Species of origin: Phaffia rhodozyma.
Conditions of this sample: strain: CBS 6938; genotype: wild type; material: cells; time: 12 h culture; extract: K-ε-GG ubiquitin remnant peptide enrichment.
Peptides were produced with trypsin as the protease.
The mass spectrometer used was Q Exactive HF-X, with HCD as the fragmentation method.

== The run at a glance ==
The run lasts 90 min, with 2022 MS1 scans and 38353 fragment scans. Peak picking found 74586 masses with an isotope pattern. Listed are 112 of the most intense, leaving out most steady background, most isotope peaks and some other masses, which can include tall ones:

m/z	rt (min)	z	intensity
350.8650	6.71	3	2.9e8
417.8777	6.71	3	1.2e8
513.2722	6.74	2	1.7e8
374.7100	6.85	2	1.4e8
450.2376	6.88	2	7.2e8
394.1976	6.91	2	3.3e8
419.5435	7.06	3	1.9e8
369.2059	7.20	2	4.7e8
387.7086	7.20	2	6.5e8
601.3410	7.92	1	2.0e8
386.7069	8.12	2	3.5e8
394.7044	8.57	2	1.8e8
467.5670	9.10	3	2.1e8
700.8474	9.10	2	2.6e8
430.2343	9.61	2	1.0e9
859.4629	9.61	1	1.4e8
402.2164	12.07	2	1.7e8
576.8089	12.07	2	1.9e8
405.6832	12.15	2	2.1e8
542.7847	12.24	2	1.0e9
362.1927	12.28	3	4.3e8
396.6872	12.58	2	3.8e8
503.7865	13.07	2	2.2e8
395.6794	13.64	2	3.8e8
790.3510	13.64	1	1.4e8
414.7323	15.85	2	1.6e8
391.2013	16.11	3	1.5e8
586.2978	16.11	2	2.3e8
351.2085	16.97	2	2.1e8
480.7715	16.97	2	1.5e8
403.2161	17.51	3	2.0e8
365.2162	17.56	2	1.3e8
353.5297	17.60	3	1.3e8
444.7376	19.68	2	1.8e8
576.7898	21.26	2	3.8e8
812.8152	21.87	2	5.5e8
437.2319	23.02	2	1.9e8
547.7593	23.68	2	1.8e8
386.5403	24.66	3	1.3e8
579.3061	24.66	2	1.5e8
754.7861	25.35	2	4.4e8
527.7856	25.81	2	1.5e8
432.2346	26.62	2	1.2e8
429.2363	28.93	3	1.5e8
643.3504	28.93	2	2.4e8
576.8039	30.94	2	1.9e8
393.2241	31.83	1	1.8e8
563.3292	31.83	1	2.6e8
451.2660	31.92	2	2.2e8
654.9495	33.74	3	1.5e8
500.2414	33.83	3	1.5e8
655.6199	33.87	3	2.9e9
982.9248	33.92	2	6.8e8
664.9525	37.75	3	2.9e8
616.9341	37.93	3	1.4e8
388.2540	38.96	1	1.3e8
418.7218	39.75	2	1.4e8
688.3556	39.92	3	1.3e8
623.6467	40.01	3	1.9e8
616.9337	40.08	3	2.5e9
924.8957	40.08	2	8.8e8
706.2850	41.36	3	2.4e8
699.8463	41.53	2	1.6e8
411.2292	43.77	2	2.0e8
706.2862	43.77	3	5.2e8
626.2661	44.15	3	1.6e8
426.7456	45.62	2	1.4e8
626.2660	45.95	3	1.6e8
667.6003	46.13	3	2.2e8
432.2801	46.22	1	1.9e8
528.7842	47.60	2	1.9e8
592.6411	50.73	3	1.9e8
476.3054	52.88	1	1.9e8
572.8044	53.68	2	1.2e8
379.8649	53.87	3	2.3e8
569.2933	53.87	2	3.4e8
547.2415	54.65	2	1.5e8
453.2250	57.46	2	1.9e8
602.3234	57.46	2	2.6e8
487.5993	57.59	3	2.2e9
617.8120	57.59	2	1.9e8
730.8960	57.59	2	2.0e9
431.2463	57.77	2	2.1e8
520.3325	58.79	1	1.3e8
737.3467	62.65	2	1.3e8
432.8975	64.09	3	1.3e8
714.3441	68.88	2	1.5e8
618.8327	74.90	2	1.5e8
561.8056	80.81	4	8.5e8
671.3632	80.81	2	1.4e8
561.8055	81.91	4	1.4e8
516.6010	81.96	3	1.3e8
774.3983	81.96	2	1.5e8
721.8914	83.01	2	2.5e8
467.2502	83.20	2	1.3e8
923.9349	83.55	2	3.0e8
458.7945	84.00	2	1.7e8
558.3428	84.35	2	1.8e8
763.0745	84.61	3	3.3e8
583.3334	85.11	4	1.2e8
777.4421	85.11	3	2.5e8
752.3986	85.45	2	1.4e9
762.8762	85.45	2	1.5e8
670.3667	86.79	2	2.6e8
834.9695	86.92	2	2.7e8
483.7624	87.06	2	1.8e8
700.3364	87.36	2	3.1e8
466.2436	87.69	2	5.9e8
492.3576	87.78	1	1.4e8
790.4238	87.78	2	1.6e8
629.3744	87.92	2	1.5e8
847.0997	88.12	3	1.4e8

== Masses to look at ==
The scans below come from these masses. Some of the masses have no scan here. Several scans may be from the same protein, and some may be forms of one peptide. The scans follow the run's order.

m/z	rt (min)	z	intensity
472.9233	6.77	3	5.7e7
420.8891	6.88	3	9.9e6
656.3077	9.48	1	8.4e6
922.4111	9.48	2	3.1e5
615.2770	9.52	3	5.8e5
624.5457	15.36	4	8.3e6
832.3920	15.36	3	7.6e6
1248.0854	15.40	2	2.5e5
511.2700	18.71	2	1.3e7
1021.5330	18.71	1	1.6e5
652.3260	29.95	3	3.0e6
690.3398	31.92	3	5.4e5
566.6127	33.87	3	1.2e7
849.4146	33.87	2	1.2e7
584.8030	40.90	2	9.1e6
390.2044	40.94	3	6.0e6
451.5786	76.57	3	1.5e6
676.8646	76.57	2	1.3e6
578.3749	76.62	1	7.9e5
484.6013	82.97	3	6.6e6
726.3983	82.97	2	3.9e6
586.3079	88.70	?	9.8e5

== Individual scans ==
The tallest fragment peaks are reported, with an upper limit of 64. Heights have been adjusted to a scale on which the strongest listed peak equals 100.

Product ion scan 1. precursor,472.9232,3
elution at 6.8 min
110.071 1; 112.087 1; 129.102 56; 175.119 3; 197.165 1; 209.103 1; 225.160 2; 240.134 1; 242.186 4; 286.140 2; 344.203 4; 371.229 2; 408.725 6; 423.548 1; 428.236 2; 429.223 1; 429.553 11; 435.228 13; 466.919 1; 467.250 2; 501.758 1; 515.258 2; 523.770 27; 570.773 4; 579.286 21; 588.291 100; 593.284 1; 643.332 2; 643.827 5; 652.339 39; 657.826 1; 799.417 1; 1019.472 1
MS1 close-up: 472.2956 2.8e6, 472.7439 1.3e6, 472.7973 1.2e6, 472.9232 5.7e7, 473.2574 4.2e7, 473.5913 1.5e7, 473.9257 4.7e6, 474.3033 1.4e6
Top hit: LKETEEK[+114.0429]NRR, 0.98
Source protein: Inorganic phosphate transporter (A0A0F7SEH5, Phaffia rhodozyma)
Explained peaks: 112.09 Imm-R-NH3, 175.12 y1, 225.16 b2-NH3, 242.19 b2, 344.20 y4^2+, 371.23 b3, 408.73 y5^2+, 428.24 y3-NH3, 435.23 y9^3+, 466.92 parent-H2O^3+, 467.25 parent-NH3^3+, 515.26 y7-NH3^2+, 523.77 y7^2+, 579.29 y8-H2O^2+, 588.29 y8^2+, 643.33 y9-H2O^2+, 643.83 y9-NH3^2+, 652.34 y9^2+, 799.42 y5-NH3

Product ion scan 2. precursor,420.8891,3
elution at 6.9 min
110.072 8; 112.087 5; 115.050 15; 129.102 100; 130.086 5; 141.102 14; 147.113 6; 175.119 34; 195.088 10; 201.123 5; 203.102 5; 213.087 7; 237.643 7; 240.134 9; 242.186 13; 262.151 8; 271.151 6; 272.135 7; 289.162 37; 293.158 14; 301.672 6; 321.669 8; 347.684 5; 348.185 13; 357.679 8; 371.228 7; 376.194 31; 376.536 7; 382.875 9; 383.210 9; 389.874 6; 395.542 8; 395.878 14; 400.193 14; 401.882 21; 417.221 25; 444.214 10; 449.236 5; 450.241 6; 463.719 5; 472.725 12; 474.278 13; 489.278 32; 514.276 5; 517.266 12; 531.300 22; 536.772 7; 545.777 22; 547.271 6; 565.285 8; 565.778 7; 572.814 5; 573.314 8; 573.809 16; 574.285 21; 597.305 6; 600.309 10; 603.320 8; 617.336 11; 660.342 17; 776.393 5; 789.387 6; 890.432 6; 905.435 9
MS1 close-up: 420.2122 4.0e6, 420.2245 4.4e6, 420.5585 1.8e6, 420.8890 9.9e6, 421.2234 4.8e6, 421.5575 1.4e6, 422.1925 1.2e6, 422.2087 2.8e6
Compared with scan 1, the neutral mass is about 156.10 Da lighter. Shared peaks include that scan's b2, b3 and y1. Moved by the same mass, divided by the ion's charge: scan 1's y9^2+ to 574.29 (y8^2+ here).
Top hit: LKETEEK[+114.0429]NR, 0.99
Source protein: Inorganic phosphate transporter (A0A0F7SEH5, Phaffia rhodozyma)
Explained peaks: 112.09 Imm-R-NH3, 175.12 y1, 242.19 b2, 271.15 y2-H2O, 272.14 y2-NH3, 289.16 y2, 321.67 y4-H2O^2+, 371.23 b3, 514.28 y3-NH3, 531.30 y3, 565.29 y8-H2O^2+, 565.78 y8-NH3^2+, 574.29 y8^2+, 660.34 y4, 789.39 y5, 890.43 y6

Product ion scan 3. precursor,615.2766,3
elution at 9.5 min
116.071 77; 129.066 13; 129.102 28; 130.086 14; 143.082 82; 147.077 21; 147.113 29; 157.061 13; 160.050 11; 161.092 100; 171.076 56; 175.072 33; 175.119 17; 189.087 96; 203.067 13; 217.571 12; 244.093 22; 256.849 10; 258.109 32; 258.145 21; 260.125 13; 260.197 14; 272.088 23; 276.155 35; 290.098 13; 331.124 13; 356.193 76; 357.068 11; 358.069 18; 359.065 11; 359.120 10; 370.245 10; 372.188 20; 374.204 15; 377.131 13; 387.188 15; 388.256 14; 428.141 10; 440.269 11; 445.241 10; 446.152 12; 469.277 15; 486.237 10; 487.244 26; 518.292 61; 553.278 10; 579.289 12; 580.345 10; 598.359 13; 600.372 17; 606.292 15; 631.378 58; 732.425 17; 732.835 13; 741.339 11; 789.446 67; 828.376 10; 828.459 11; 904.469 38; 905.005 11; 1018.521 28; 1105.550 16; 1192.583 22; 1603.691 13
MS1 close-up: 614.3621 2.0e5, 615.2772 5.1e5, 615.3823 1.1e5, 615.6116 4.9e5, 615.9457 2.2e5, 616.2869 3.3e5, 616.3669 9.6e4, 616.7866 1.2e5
Top hit: STSSSSDSSNDGTLK[+114.0429]EK, 0.99
Source protein: Inorganic phosphate transporter (A0A0F7SEH5, Phaffia rhodozyma)
Explained peaks: 129.10 y1-H2O, 130.09 y1-NH3, 147.08 SS-CO internal, 147.11 y1, 157.06 SS-H2O internal, 161.09 a2, 171.08 b2-H2O, 175.07 SS internal, 189.09 b2, 203.07 SD internal, 258.11 b3-H2O, 258.15 y2-H2O, 272.09 SSD-H2O internal, 276.16 y2, 290.10 SSD internal, 372.19 K[+114.0429]E internal, 377.13 SSSD internal, 387.19 DGTL internal, 518.29 y3, 553.28 y9^2+, 631.38 y4, 732.43 y5, 741.34 y13^2+, 789.45 y6, 828.38 y15^2+, 904.47 y7, 1018.52 y8, 1105.55 y9, 1192.58 y10

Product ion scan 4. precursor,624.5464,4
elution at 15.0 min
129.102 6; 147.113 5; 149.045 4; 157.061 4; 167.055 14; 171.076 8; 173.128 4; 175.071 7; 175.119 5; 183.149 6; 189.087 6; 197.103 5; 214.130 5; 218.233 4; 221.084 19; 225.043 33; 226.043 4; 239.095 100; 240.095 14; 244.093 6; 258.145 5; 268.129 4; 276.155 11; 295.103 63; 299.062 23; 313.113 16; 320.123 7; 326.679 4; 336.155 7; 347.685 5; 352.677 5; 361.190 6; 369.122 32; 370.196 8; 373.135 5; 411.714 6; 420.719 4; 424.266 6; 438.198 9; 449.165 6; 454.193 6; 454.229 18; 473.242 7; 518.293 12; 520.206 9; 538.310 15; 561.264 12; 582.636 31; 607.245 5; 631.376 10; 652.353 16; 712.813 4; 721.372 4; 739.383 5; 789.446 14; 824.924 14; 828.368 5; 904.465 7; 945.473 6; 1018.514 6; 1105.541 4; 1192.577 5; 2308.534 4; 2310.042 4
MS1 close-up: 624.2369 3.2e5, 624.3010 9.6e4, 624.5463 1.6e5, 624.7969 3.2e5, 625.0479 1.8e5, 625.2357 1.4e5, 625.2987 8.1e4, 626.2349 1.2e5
Against scan 3, this peptide measures about 651.35 Da heavier. Shared peaks include that scan's y3, y4, y6, y7, y8, y9, y10 and y15^2+.
Top hit: GRPINNSTSSSSDSSNDGTLK[+114.0429]EK, 0.99
Source protein: Inorganic phosphate transporter (A0A0F7SEH5, Phaffia rhodozyma)
Explained peaks: 129.10 y1-H2O, 147.11 y1, 197.10 b2-NH3, 214.13 b2, 258.15 y2-H2O, 276.16 y2, 326.68 b6^2+, 361.19 b7-H2O^2+, 370.20 b7^2+, 411.71 b8-H2O^2+, 420.72 b8^2+, 424.27 b4, 518.29 y3, 538.31 b5, 631.38 y4, 652.35 b6, 721.37 b7-H2O, 739.38 b7, 789.45 y6, 828.37 y15^2+, 904.47 y7, 1018.51 y8, 1105.54 y9, 1192.58 y10

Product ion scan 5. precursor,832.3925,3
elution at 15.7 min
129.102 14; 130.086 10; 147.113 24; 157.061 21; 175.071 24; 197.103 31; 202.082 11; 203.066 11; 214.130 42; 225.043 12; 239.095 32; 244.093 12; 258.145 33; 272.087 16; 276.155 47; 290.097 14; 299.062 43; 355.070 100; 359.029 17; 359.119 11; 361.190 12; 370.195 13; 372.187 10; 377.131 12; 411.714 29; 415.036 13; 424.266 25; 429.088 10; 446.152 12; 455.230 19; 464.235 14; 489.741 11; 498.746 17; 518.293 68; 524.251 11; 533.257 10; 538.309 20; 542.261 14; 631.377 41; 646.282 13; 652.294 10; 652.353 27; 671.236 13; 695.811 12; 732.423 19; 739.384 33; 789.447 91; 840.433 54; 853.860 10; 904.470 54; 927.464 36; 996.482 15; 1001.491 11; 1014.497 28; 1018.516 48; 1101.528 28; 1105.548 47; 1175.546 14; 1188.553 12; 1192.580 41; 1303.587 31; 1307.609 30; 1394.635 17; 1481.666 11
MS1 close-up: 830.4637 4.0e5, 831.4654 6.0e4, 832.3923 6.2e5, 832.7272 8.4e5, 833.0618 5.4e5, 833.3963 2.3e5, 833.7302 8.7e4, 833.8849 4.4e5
The same neutral mass as scan 4, at another charge. Shared peaks include that scan's y2, y3, y4, y6, y7, y8, y9 and y10.
Top hit: GRPINNSTSSSSDSSNDGTLK[+114.0429]EK, 0.99
Source protein: Inorganic phosphate transporter (A0A0F7SEH5, Phaffia rhodozyma)
Explained peaks: 129.10 y1-H2O, 130.09 y1-NH3, 147.11 y1, 157.06 SS-H2O internal, 175.07 SS internal, 197.10 b2-NH3, 202.08 NS internal, 203.07 SD internal, 214.13 b2, 258.15 y2-H2O, 272.09 SSD-H2O internal, 276.16 y2, 290.10 SSD internal, 361.19 b7-H2O^2+, 370.20 b7^2+, 372.19 K[+114.0429]E internal, 377.13 SSSD internal, 411.71 b8-H2O^2+, 424.27 b4, 455.23 b9-H2O^2+, 464.24 b9^2+, 498.75 b10-H2O^2+, 518.29 y3, 538.31 b5, 542.26 b11-H2O^2+, 631.38 y4, 652.29 b13^2+, 652.35 b6, 695.81 b14^2+, 732.42 y5, 739.38 b7, 789.45 y6, 840.43 b8, 853.86 b17^2+, 904.47 y7, 927.46 b9, 996.48 b10-H2O, 1001.49 y8-NH3, 1014.50 b10, 1018.52 y8, 1101.53 b11, 1105.55 y9, 1175.55 y10-NH3, 1188.55 b12, 1192.58 y10, 1303.59 b13, 1307.61 y11, 1394.64 y12, 1481.67 y13

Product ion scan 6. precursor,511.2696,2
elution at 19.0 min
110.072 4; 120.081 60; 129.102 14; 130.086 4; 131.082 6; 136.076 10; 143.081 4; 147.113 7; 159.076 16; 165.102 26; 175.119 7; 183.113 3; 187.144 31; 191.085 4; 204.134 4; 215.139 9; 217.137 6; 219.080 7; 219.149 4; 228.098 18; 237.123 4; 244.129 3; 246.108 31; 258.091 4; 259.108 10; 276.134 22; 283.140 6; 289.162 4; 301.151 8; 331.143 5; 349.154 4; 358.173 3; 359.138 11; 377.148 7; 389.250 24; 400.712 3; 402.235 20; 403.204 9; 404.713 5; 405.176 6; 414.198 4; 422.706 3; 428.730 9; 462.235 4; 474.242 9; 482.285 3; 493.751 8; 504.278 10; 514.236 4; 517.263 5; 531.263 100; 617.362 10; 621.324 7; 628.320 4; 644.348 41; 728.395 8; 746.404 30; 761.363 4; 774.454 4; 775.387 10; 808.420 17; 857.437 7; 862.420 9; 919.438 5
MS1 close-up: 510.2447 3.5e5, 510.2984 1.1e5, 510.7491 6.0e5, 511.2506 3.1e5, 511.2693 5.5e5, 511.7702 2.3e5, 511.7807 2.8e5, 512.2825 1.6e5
Top hit: FQELDK[+114.0429]K, 0.99
Source protein: Inorganic phosphate transporter (A0A0F7SEH5, Phaffia rhodozyma)
Explained peaks: 120.08 Imm-F, 129.10 y1-H2O, 130.09 y1-NH3, 147.11 y1, 259.11 b2-NH3, 276.13 b2, 389.25 y2, 405.18 b3, 428.73 y6-H2O^2+, 504.28 y3, 617.36 y4, 728.40 y5-H2O, 746.40 y5, 857.44 y6-NH3

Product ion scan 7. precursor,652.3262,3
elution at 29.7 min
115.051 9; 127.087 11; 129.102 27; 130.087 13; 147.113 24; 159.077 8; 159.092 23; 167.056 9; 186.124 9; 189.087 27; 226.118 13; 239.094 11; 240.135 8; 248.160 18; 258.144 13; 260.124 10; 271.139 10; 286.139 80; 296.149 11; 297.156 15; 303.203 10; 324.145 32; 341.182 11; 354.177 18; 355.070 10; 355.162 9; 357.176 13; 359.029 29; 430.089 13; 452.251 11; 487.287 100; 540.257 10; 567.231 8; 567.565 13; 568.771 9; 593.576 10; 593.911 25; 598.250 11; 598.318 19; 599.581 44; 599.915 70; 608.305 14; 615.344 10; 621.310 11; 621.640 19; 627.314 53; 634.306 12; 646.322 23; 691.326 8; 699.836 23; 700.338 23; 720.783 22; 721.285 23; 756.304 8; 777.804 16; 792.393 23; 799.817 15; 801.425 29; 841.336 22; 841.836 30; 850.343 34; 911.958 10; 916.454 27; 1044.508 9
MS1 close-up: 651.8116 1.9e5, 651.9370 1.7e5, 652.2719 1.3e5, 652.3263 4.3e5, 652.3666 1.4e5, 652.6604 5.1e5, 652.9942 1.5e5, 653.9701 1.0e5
Top hit: EK[+114.0429]GKPQEQDWQPSGVK, 0.75; EKGK[+114.0429]PQEQDWQPSGVK, 0.20
The fragments leave the site open.
Source protein: Inorganic phosphate transporter (A0A0F7SEH5, Phaffia rhodozyma)
Explained peaks, assuming the first: 129.10 y1-H2O, 130.09 y1-NH3, 147.11 y1, 159.09 Imm-W, 303.20 y3, 341.18 PSGV internal, 354.18 b2-H2O, 355.16 b2-NH3, 487.29 y5, 568.77 b9-H2O^2+, 598.25 PQEQD internal, 598.32 y6-NH3, 615.34 y6, 646.32 parent-H2O^3+, 691.33 y12-NH3^2+, 699.84 y12^2+, 700.34 y12^2+ isotope, 792.39 y14^2+, 801.43 y7, 916.45 y8, 1044.51 y9

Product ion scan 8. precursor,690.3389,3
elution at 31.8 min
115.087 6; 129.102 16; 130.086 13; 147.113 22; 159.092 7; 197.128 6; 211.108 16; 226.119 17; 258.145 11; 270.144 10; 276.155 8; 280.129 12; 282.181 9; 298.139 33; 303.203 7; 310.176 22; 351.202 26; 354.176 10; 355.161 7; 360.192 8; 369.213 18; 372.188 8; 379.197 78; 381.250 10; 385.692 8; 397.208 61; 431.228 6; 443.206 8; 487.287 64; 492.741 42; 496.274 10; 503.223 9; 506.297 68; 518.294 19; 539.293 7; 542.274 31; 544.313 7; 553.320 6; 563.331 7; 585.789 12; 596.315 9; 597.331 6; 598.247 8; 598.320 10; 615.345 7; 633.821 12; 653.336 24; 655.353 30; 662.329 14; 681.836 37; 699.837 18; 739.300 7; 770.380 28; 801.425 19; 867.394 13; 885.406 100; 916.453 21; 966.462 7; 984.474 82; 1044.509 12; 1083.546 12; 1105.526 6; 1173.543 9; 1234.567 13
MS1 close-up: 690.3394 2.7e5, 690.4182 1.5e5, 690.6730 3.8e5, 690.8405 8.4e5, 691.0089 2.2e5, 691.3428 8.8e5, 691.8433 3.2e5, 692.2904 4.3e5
Top hit: EK[+114.0429]GK[+114.0429]PQEQDWQPSGVK, 0.90
Source protein: Inorganic phosphate transporter (A0A0F7SEH5, Phaffia rhodozyma)
Explained peaks: 129.10 y1-H2O, 130.09 y1-NH3, 147.11 y1, 159.09 Imm-W, 303.20 y3, 354.18 b2-H2O, 355.16 b2-NH3, 372.19 b2, 487.29 y5, 597.33 y6-H2O, 598.25 PQEQD internal, 598.32 y6-NH3, 615.35 y6, 653.34 b4-H2O, 699.84 y12^2+, 801.43 y7, 916.45 y8, 1044.51 y9, 1173.54 y10

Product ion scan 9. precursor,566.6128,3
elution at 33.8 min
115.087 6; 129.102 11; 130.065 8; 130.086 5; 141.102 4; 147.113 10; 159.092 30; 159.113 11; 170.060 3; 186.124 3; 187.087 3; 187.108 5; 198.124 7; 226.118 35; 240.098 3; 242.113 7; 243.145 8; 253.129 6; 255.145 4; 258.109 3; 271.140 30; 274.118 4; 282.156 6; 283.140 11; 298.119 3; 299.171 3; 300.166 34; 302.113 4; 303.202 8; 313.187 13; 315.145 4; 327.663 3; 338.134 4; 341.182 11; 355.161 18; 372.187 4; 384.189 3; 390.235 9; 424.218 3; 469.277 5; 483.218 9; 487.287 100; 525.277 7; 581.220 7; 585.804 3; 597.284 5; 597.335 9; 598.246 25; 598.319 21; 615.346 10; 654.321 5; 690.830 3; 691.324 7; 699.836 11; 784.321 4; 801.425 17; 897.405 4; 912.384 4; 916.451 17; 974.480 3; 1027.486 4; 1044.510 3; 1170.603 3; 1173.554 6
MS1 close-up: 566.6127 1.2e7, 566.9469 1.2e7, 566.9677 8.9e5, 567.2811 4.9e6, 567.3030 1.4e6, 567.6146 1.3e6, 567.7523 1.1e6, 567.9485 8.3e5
Compared with scan 8, the neutral mass is about 371.18 Da lighter. Shared peaks include scan 8's y3, y5, y6, y7, y8, y9, y10 and y12^2+.
Top hit: GK[+114.0429]PQEQDWQPSGVK, 0.99
Source protein: Inorganic phosphate transporter (A0A0F7SEH5, Phaffia rhodozyma)
Explained peaks: 129.10 y1-H2O, 130.09 y1-NH3, 147.11 y1, 159.09 Imm-W, 187.11 y4-NH3^2+, 198.12 PQ-CO internal, 226.12 PQ internal, 240.10 QE-H2O internal, 242.11 PSG internal, 258.11 QE internal, 274.12 DW-CO internal, 282.16 b2-H2O, 283.14 b2-NH3, 299.17 y6-H2O^2+, 300.17 b2, 302.11 DW internal, 303.20 y3, 315.15 WQ internal, 327.66 b5^2+, 341.18 PSGV internal, 355.16 PQE internal, 390.24 y4, 469.28 y5-H2O, 483.22 PQEQ internal, 487.29 y5, 525.28 b4, 597.34 y6-H2O, 598.25 PQEQD internal, 598.32 y6-NH3, 615.35 y6, 654.32 b5, 690.83 y12-H2O^2+, 691.32 y12-NH3^2+, 699.84 y12^2+, 784.32 PQEQDW internal, 801.43 y7, 897.41 b7, 916.45 y8, 1027.49 y9-NH3, 1044.51 y9, 1173.55 y10

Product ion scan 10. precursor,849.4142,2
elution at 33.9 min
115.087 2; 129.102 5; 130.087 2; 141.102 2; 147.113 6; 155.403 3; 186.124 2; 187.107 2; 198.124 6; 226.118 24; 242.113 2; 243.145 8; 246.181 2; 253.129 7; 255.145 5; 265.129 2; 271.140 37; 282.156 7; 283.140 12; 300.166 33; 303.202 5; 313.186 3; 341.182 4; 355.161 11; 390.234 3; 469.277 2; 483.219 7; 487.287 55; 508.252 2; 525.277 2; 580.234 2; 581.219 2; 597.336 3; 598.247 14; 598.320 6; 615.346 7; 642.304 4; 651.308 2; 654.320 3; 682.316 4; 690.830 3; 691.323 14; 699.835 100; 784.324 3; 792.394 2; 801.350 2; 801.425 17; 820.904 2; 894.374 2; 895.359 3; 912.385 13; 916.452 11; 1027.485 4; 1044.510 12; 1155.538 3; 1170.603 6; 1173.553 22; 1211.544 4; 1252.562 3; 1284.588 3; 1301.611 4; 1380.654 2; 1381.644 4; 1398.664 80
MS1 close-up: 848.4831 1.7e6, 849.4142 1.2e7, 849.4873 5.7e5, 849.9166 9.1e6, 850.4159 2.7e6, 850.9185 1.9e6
The same neutral mass as scan 9, in a different charge state and at about the same time. Recurring here: that scan's y4, y5, y6, y7, y8, y9, y10 and y12^2+.
Top hit: GK[+114.0429]PQEQDWQPSGVK, 0.99
Source protein: Inorganic phosphate transporter (A0A0F7SEH5, Phaffia rhodozyma)
Explained peaks: 129.10 y1-H2O, 130.09 y1-NH3, 147.11 y1, 198.12 PQ-CO internal, 226.12 PQ internal, 242.11 PSG internal, 246.18 y2, 282.16 b2-H2O, 283.14 b2-NH3, 300.17 b2, 303.20 y3, 341.18 PSGV internal, 355.16 PQE internal, 390.23 y4, 469.28 y5-H2O, 483.22 PQEQ internal, 487.29 y5, 508.25 b4-NH3, 525.28 b4, 597.34 y6-H2O, 598.25 PQEQD internal, 598.32 y6-NH3, 615.35 y6, 642.30 y11-H2O^2+, 651.31 y11^2+, 654.32 b5, 690.83 y12-H2O^2+, 691.32 y12-NH3^2+, 699.84 y12^2+, 784.32 PQEQDW internal, 801.43 y7, 820.90 y13^2+, 916.45 y8, 1027.49 y9-NH3, 1044.51 y9, 1155.54 y10-H2O, 1173.55 y10, 1211.54 b9, 1284.59 y11-NH3, 1301.61 y11, 1380.65 y12-H2O, 1381.64 y12-NH3, 1398.66 y12

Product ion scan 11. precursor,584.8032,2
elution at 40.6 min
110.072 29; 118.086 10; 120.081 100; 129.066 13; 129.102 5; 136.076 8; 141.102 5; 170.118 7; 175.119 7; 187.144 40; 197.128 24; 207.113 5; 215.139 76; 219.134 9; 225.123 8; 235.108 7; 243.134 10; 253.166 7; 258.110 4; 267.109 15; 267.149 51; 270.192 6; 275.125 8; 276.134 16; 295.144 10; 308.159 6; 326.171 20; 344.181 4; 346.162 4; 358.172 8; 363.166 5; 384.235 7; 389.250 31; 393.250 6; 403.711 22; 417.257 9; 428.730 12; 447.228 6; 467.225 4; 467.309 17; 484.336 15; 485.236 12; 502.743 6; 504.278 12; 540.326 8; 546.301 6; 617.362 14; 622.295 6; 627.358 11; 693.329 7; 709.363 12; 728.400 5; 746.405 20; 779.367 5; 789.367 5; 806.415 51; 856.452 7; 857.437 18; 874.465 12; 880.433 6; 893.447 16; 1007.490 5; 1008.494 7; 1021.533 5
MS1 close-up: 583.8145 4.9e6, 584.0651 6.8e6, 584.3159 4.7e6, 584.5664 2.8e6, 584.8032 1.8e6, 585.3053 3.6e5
Compared with scan 6, the neutral mass is about 147.07 Da heavier. The peaks in common include scan 6's y2, y3, y4 and y5.
Top hit: FFQELDK[+114.0429]K, 0.95
Source protein: Inorganic phosphate transporter (A0A0F7SEH5, Phaffia rhodozyma)
Explained peaks: 120.08 Imm-F, 129.10 y1-H2O, 267.15 a2, 295.14 b2, 389.25 y2, 428.73 y6-H2O^2+, 502.74 b7-H2O^2+, 504.28 y3, 617.36 y4, 728.40 y5-H2O, 746.41 y5, 856.45 y6-H2O, 857.44 y6-NH3, 874.47 y6, 1021.53 y7

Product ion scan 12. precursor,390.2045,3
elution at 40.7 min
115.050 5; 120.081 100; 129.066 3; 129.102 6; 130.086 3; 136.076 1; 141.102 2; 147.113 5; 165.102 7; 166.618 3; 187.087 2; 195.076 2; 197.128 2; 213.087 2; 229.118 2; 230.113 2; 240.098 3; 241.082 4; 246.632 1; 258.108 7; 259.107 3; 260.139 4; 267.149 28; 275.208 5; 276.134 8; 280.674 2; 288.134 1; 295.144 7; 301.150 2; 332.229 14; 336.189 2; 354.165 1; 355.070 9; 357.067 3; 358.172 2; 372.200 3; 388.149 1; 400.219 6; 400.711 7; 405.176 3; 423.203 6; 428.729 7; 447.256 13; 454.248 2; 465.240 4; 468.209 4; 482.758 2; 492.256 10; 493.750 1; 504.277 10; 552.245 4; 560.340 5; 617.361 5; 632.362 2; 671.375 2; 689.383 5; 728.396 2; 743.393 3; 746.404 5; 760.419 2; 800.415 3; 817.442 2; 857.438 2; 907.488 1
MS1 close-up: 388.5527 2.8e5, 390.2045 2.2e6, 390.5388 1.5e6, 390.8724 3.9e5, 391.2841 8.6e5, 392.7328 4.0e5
Same neutral mass as scan 11, in a different charge state and at about the same time. The peaks in common include scan 11's b2, y3, y4 and y5.
Top hit: FFQELDK[+114.0429]K, 0.98
Source protein: Inorganic phosphate transporter (A0A0F7SEH5, Phaffia rhodozyma)
Explained peaks: 120.08 Imm-F, 129.10 y1-H2O, 130.09 y1-NH3, 147.11 y1, 229.12 LD internal, 230.11 QE-CO internal, 240.10 QE-H2O internal, 258.11 QE internal, 267.15 a2, 276.13 FQ internal, 295.14 b2, 358.17 DK[+114.0429] internal, 405.18 FQE internal, 423.20 b3, 428.73 y6-H2O^2+, 504.28 y3, 552.25 b4, 617.36 y4, 728.40 y5-H2O, 746.40 y5, 857.44 y6-NH3

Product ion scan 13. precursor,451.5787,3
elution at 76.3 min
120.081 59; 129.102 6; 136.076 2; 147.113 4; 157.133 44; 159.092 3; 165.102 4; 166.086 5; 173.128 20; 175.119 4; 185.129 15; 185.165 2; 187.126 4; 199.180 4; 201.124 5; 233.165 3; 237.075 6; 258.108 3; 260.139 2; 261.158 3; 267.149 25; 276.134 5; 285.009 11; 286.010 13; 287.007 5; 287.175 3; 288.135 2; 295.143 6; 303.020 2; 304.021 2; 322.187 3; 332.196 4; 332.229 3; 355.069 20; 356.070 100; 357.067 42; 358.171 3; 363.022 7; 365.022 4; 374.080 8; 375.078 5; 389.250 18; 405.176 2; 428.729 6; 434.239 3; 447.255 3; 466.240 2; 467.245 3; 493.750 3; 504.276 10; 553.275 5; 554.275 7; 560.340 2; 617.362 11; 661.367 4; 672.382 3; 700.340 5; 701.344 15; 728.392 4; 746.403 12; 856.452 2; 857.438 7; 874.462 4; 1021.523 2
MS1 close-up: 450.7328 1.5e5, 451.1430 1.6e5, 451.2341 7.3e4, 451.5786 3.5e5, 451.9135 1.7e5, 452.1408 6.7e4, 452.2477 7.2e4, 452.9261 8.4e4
Compared with scan 11, this peptide measures about 184.12 Da heavier. The peaks in common include that scan's y2, y3, y4, y5, y6 and y7.
Top hit: ALFFQELDK[+114.0429]K, 0.98
Source protein: Inorganic phosphate transporter (A0A0F7SEH5, Phaffia rhodozyma)
Explained peaks: 120.08 Imm-F, 129.10 y1-H2O, 147.11 y1, 157.13 a2, 185.13 b2, 332.20 b3, 389.25 y2, 405.18 FQE internal, 428.73 y6-H2O^2+, 504.28 y3, 617.36 y4, 728.39 y5-H2O, 746.40 y5, 856.45 y6-H2O, 857.44 y6-NH3, 874.46 y6, 1021.52 y7

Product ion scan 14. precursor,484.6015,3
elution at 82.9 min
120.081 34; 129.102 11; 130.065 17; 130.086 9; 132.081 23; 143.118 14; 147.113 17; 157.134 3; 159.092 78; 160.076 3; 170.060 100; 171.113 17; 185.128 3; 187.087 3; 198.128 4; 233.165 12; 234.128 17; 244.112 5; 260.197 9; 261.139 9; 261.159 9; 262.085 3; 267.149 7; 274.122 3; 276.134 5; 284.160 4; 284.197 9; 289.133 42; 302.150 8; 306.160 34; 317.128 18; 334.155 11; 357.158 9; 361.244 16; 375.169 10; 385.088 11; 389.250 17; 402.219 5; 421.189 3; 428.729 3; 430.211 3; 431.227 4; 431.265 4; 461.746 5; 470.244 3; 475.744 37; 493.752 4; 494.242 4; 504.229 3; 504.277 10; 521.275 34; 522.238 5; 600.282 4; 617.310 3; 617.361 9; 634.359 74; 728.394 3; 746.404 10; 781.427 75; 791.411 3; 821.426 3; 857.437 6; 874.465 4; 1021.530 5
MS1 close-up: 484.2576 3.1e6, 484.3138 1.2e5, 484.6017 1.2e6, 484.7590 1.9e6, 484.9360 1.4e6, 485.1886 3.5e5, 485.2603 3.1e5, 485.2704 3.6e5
Against scan 13, the neutral mass is about 99.07 Da heavier. The peaks in common include scan 13's y1, y2, y3, y4, y5, y6 and y7. Shifted by that mass: that scan's b2 to 284.20 (b3 here), b3 to 431.27 (b4 here).
Top hit: VALFFQELDK[+114.0429]K, 0.99
Source protein: Inorganic phosphate transporter (A0A0F7SEH5, Phaffia rhodozyma)
Explained peaks: 120.08 Imm-F, 129.10 y1-H2O, 130.09 y1-NH3, 143.12 a2, 147.11 y1, 171.11 b2, 284.20 b3, 389.25 y2, 428.73 y6-H2O^2+, 431.27 b4, 504.28 y3, 617.36 y4, 728.39 y5-H2O, 746.40 y5, 857.44 y6-NH3, 874.47 y6, 1021.53 y7

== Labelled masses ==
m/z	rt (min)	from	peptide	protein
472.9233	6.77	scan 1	LKETEEK[+114.0429]NRR	Inorganic phosphate transporter (A0A0F7SEH5)
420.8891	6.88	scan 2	LKETEEK[+114.0429]NR	Inorganic phosphate transporter (A0A0F7SEH5)
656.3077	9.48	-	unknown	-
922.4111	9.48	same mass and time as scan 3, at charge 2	STSSSSDSSNDGTLK[+114.0429]EK	Inorganic phosphate transporter (A0A0F7SEH5)
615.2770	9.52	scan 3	STSSSSDSSNDGTLK[+114.0429]EK	Inorganic phosphate transporter (A0A0F7SEH5)
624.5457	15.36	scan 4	GRPINNSTSSSSDSSNDGTLK[+114.0429]EK	Inorganic phosphate transporter (A0A0F7SEH5)
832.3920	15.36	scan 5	GRPINNSTSSSSDSSNDGTLK[+114.0429]EK	Inorganic phosphate transporter (A0A0F7SEH5)
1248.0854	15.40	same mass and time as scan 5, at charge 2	GRPINNSTSSSSDSSNDGTLK[+114.0429]EK	Inorganic phosphate transporter (A0A0F7SEH5)
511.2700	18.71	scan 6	FQELDK[+114.0429]K	Inorganic phosphate transporter (A0A0F7SEH5)
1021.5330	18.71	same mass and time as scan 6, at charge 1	FQELDK[+114.0429]K	Inorganic phosphate transporter (A0A0F7SEH5)
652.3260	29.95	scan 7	EK[+114.0429]GKPQEQDWQPSGVK (site uncertain)	Inorganic phosphate transporter (A0A0F7SEH5)
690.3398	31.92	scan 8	EK[+114.0429]GK[+114.0429]PQEQDWQPSGVK	Inorganic phosphate transporter (A0A0F7SEH5)
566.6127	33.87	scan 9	GK[+114.0429]PQEQDWQPSGVK	Inorganic phosphate transporter (A0A0F7SEH5)
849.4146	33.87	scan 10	GK[+114.0429]PQEQDWQPSGVK	Inorganic phosphate transporter (A0A0F7SEH5)
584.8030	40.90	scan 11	FFQELDK[+114.0429]K	Inorganic phosphate transporter (A0A0F7SEH5)
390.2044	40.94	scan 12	FFQELDK[+114.0429]K	Inorganic phosphate transporter (A0A0F7SEH5)
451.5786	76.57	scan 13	ALFFQELDK[+114.0429]K	Inorganic phosphate transporter (A0A0F7SEH5)
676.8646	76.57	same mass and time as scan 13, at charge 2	ALFFQELDK[+114.0429]K	Inorganic phosphate transporter (A0A0F7SEH5)
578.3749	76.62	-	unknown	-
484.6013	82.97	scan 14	VALFFQELDK[+114.0429]K	Inorganic phosphate transporter (A0A0F7SEH5)
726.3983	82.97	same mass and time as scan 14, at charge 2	VALFFQELDK[+114.0429]K	Inorganic phosphate transporter (A0A0F7SEH5)
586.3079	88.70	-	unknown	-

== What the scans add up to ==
- Scans 1, 2, 3, 4, 5, 6, 7, 8, 9, 10, 11, 12, 13 and 14: 10 peptides of Inorganic phosphate transporter (A0A0F7SEH5, Phaffia rhodozyma). These scans cover residues 33-69, 666-676 and 694-703 of its 712 residues.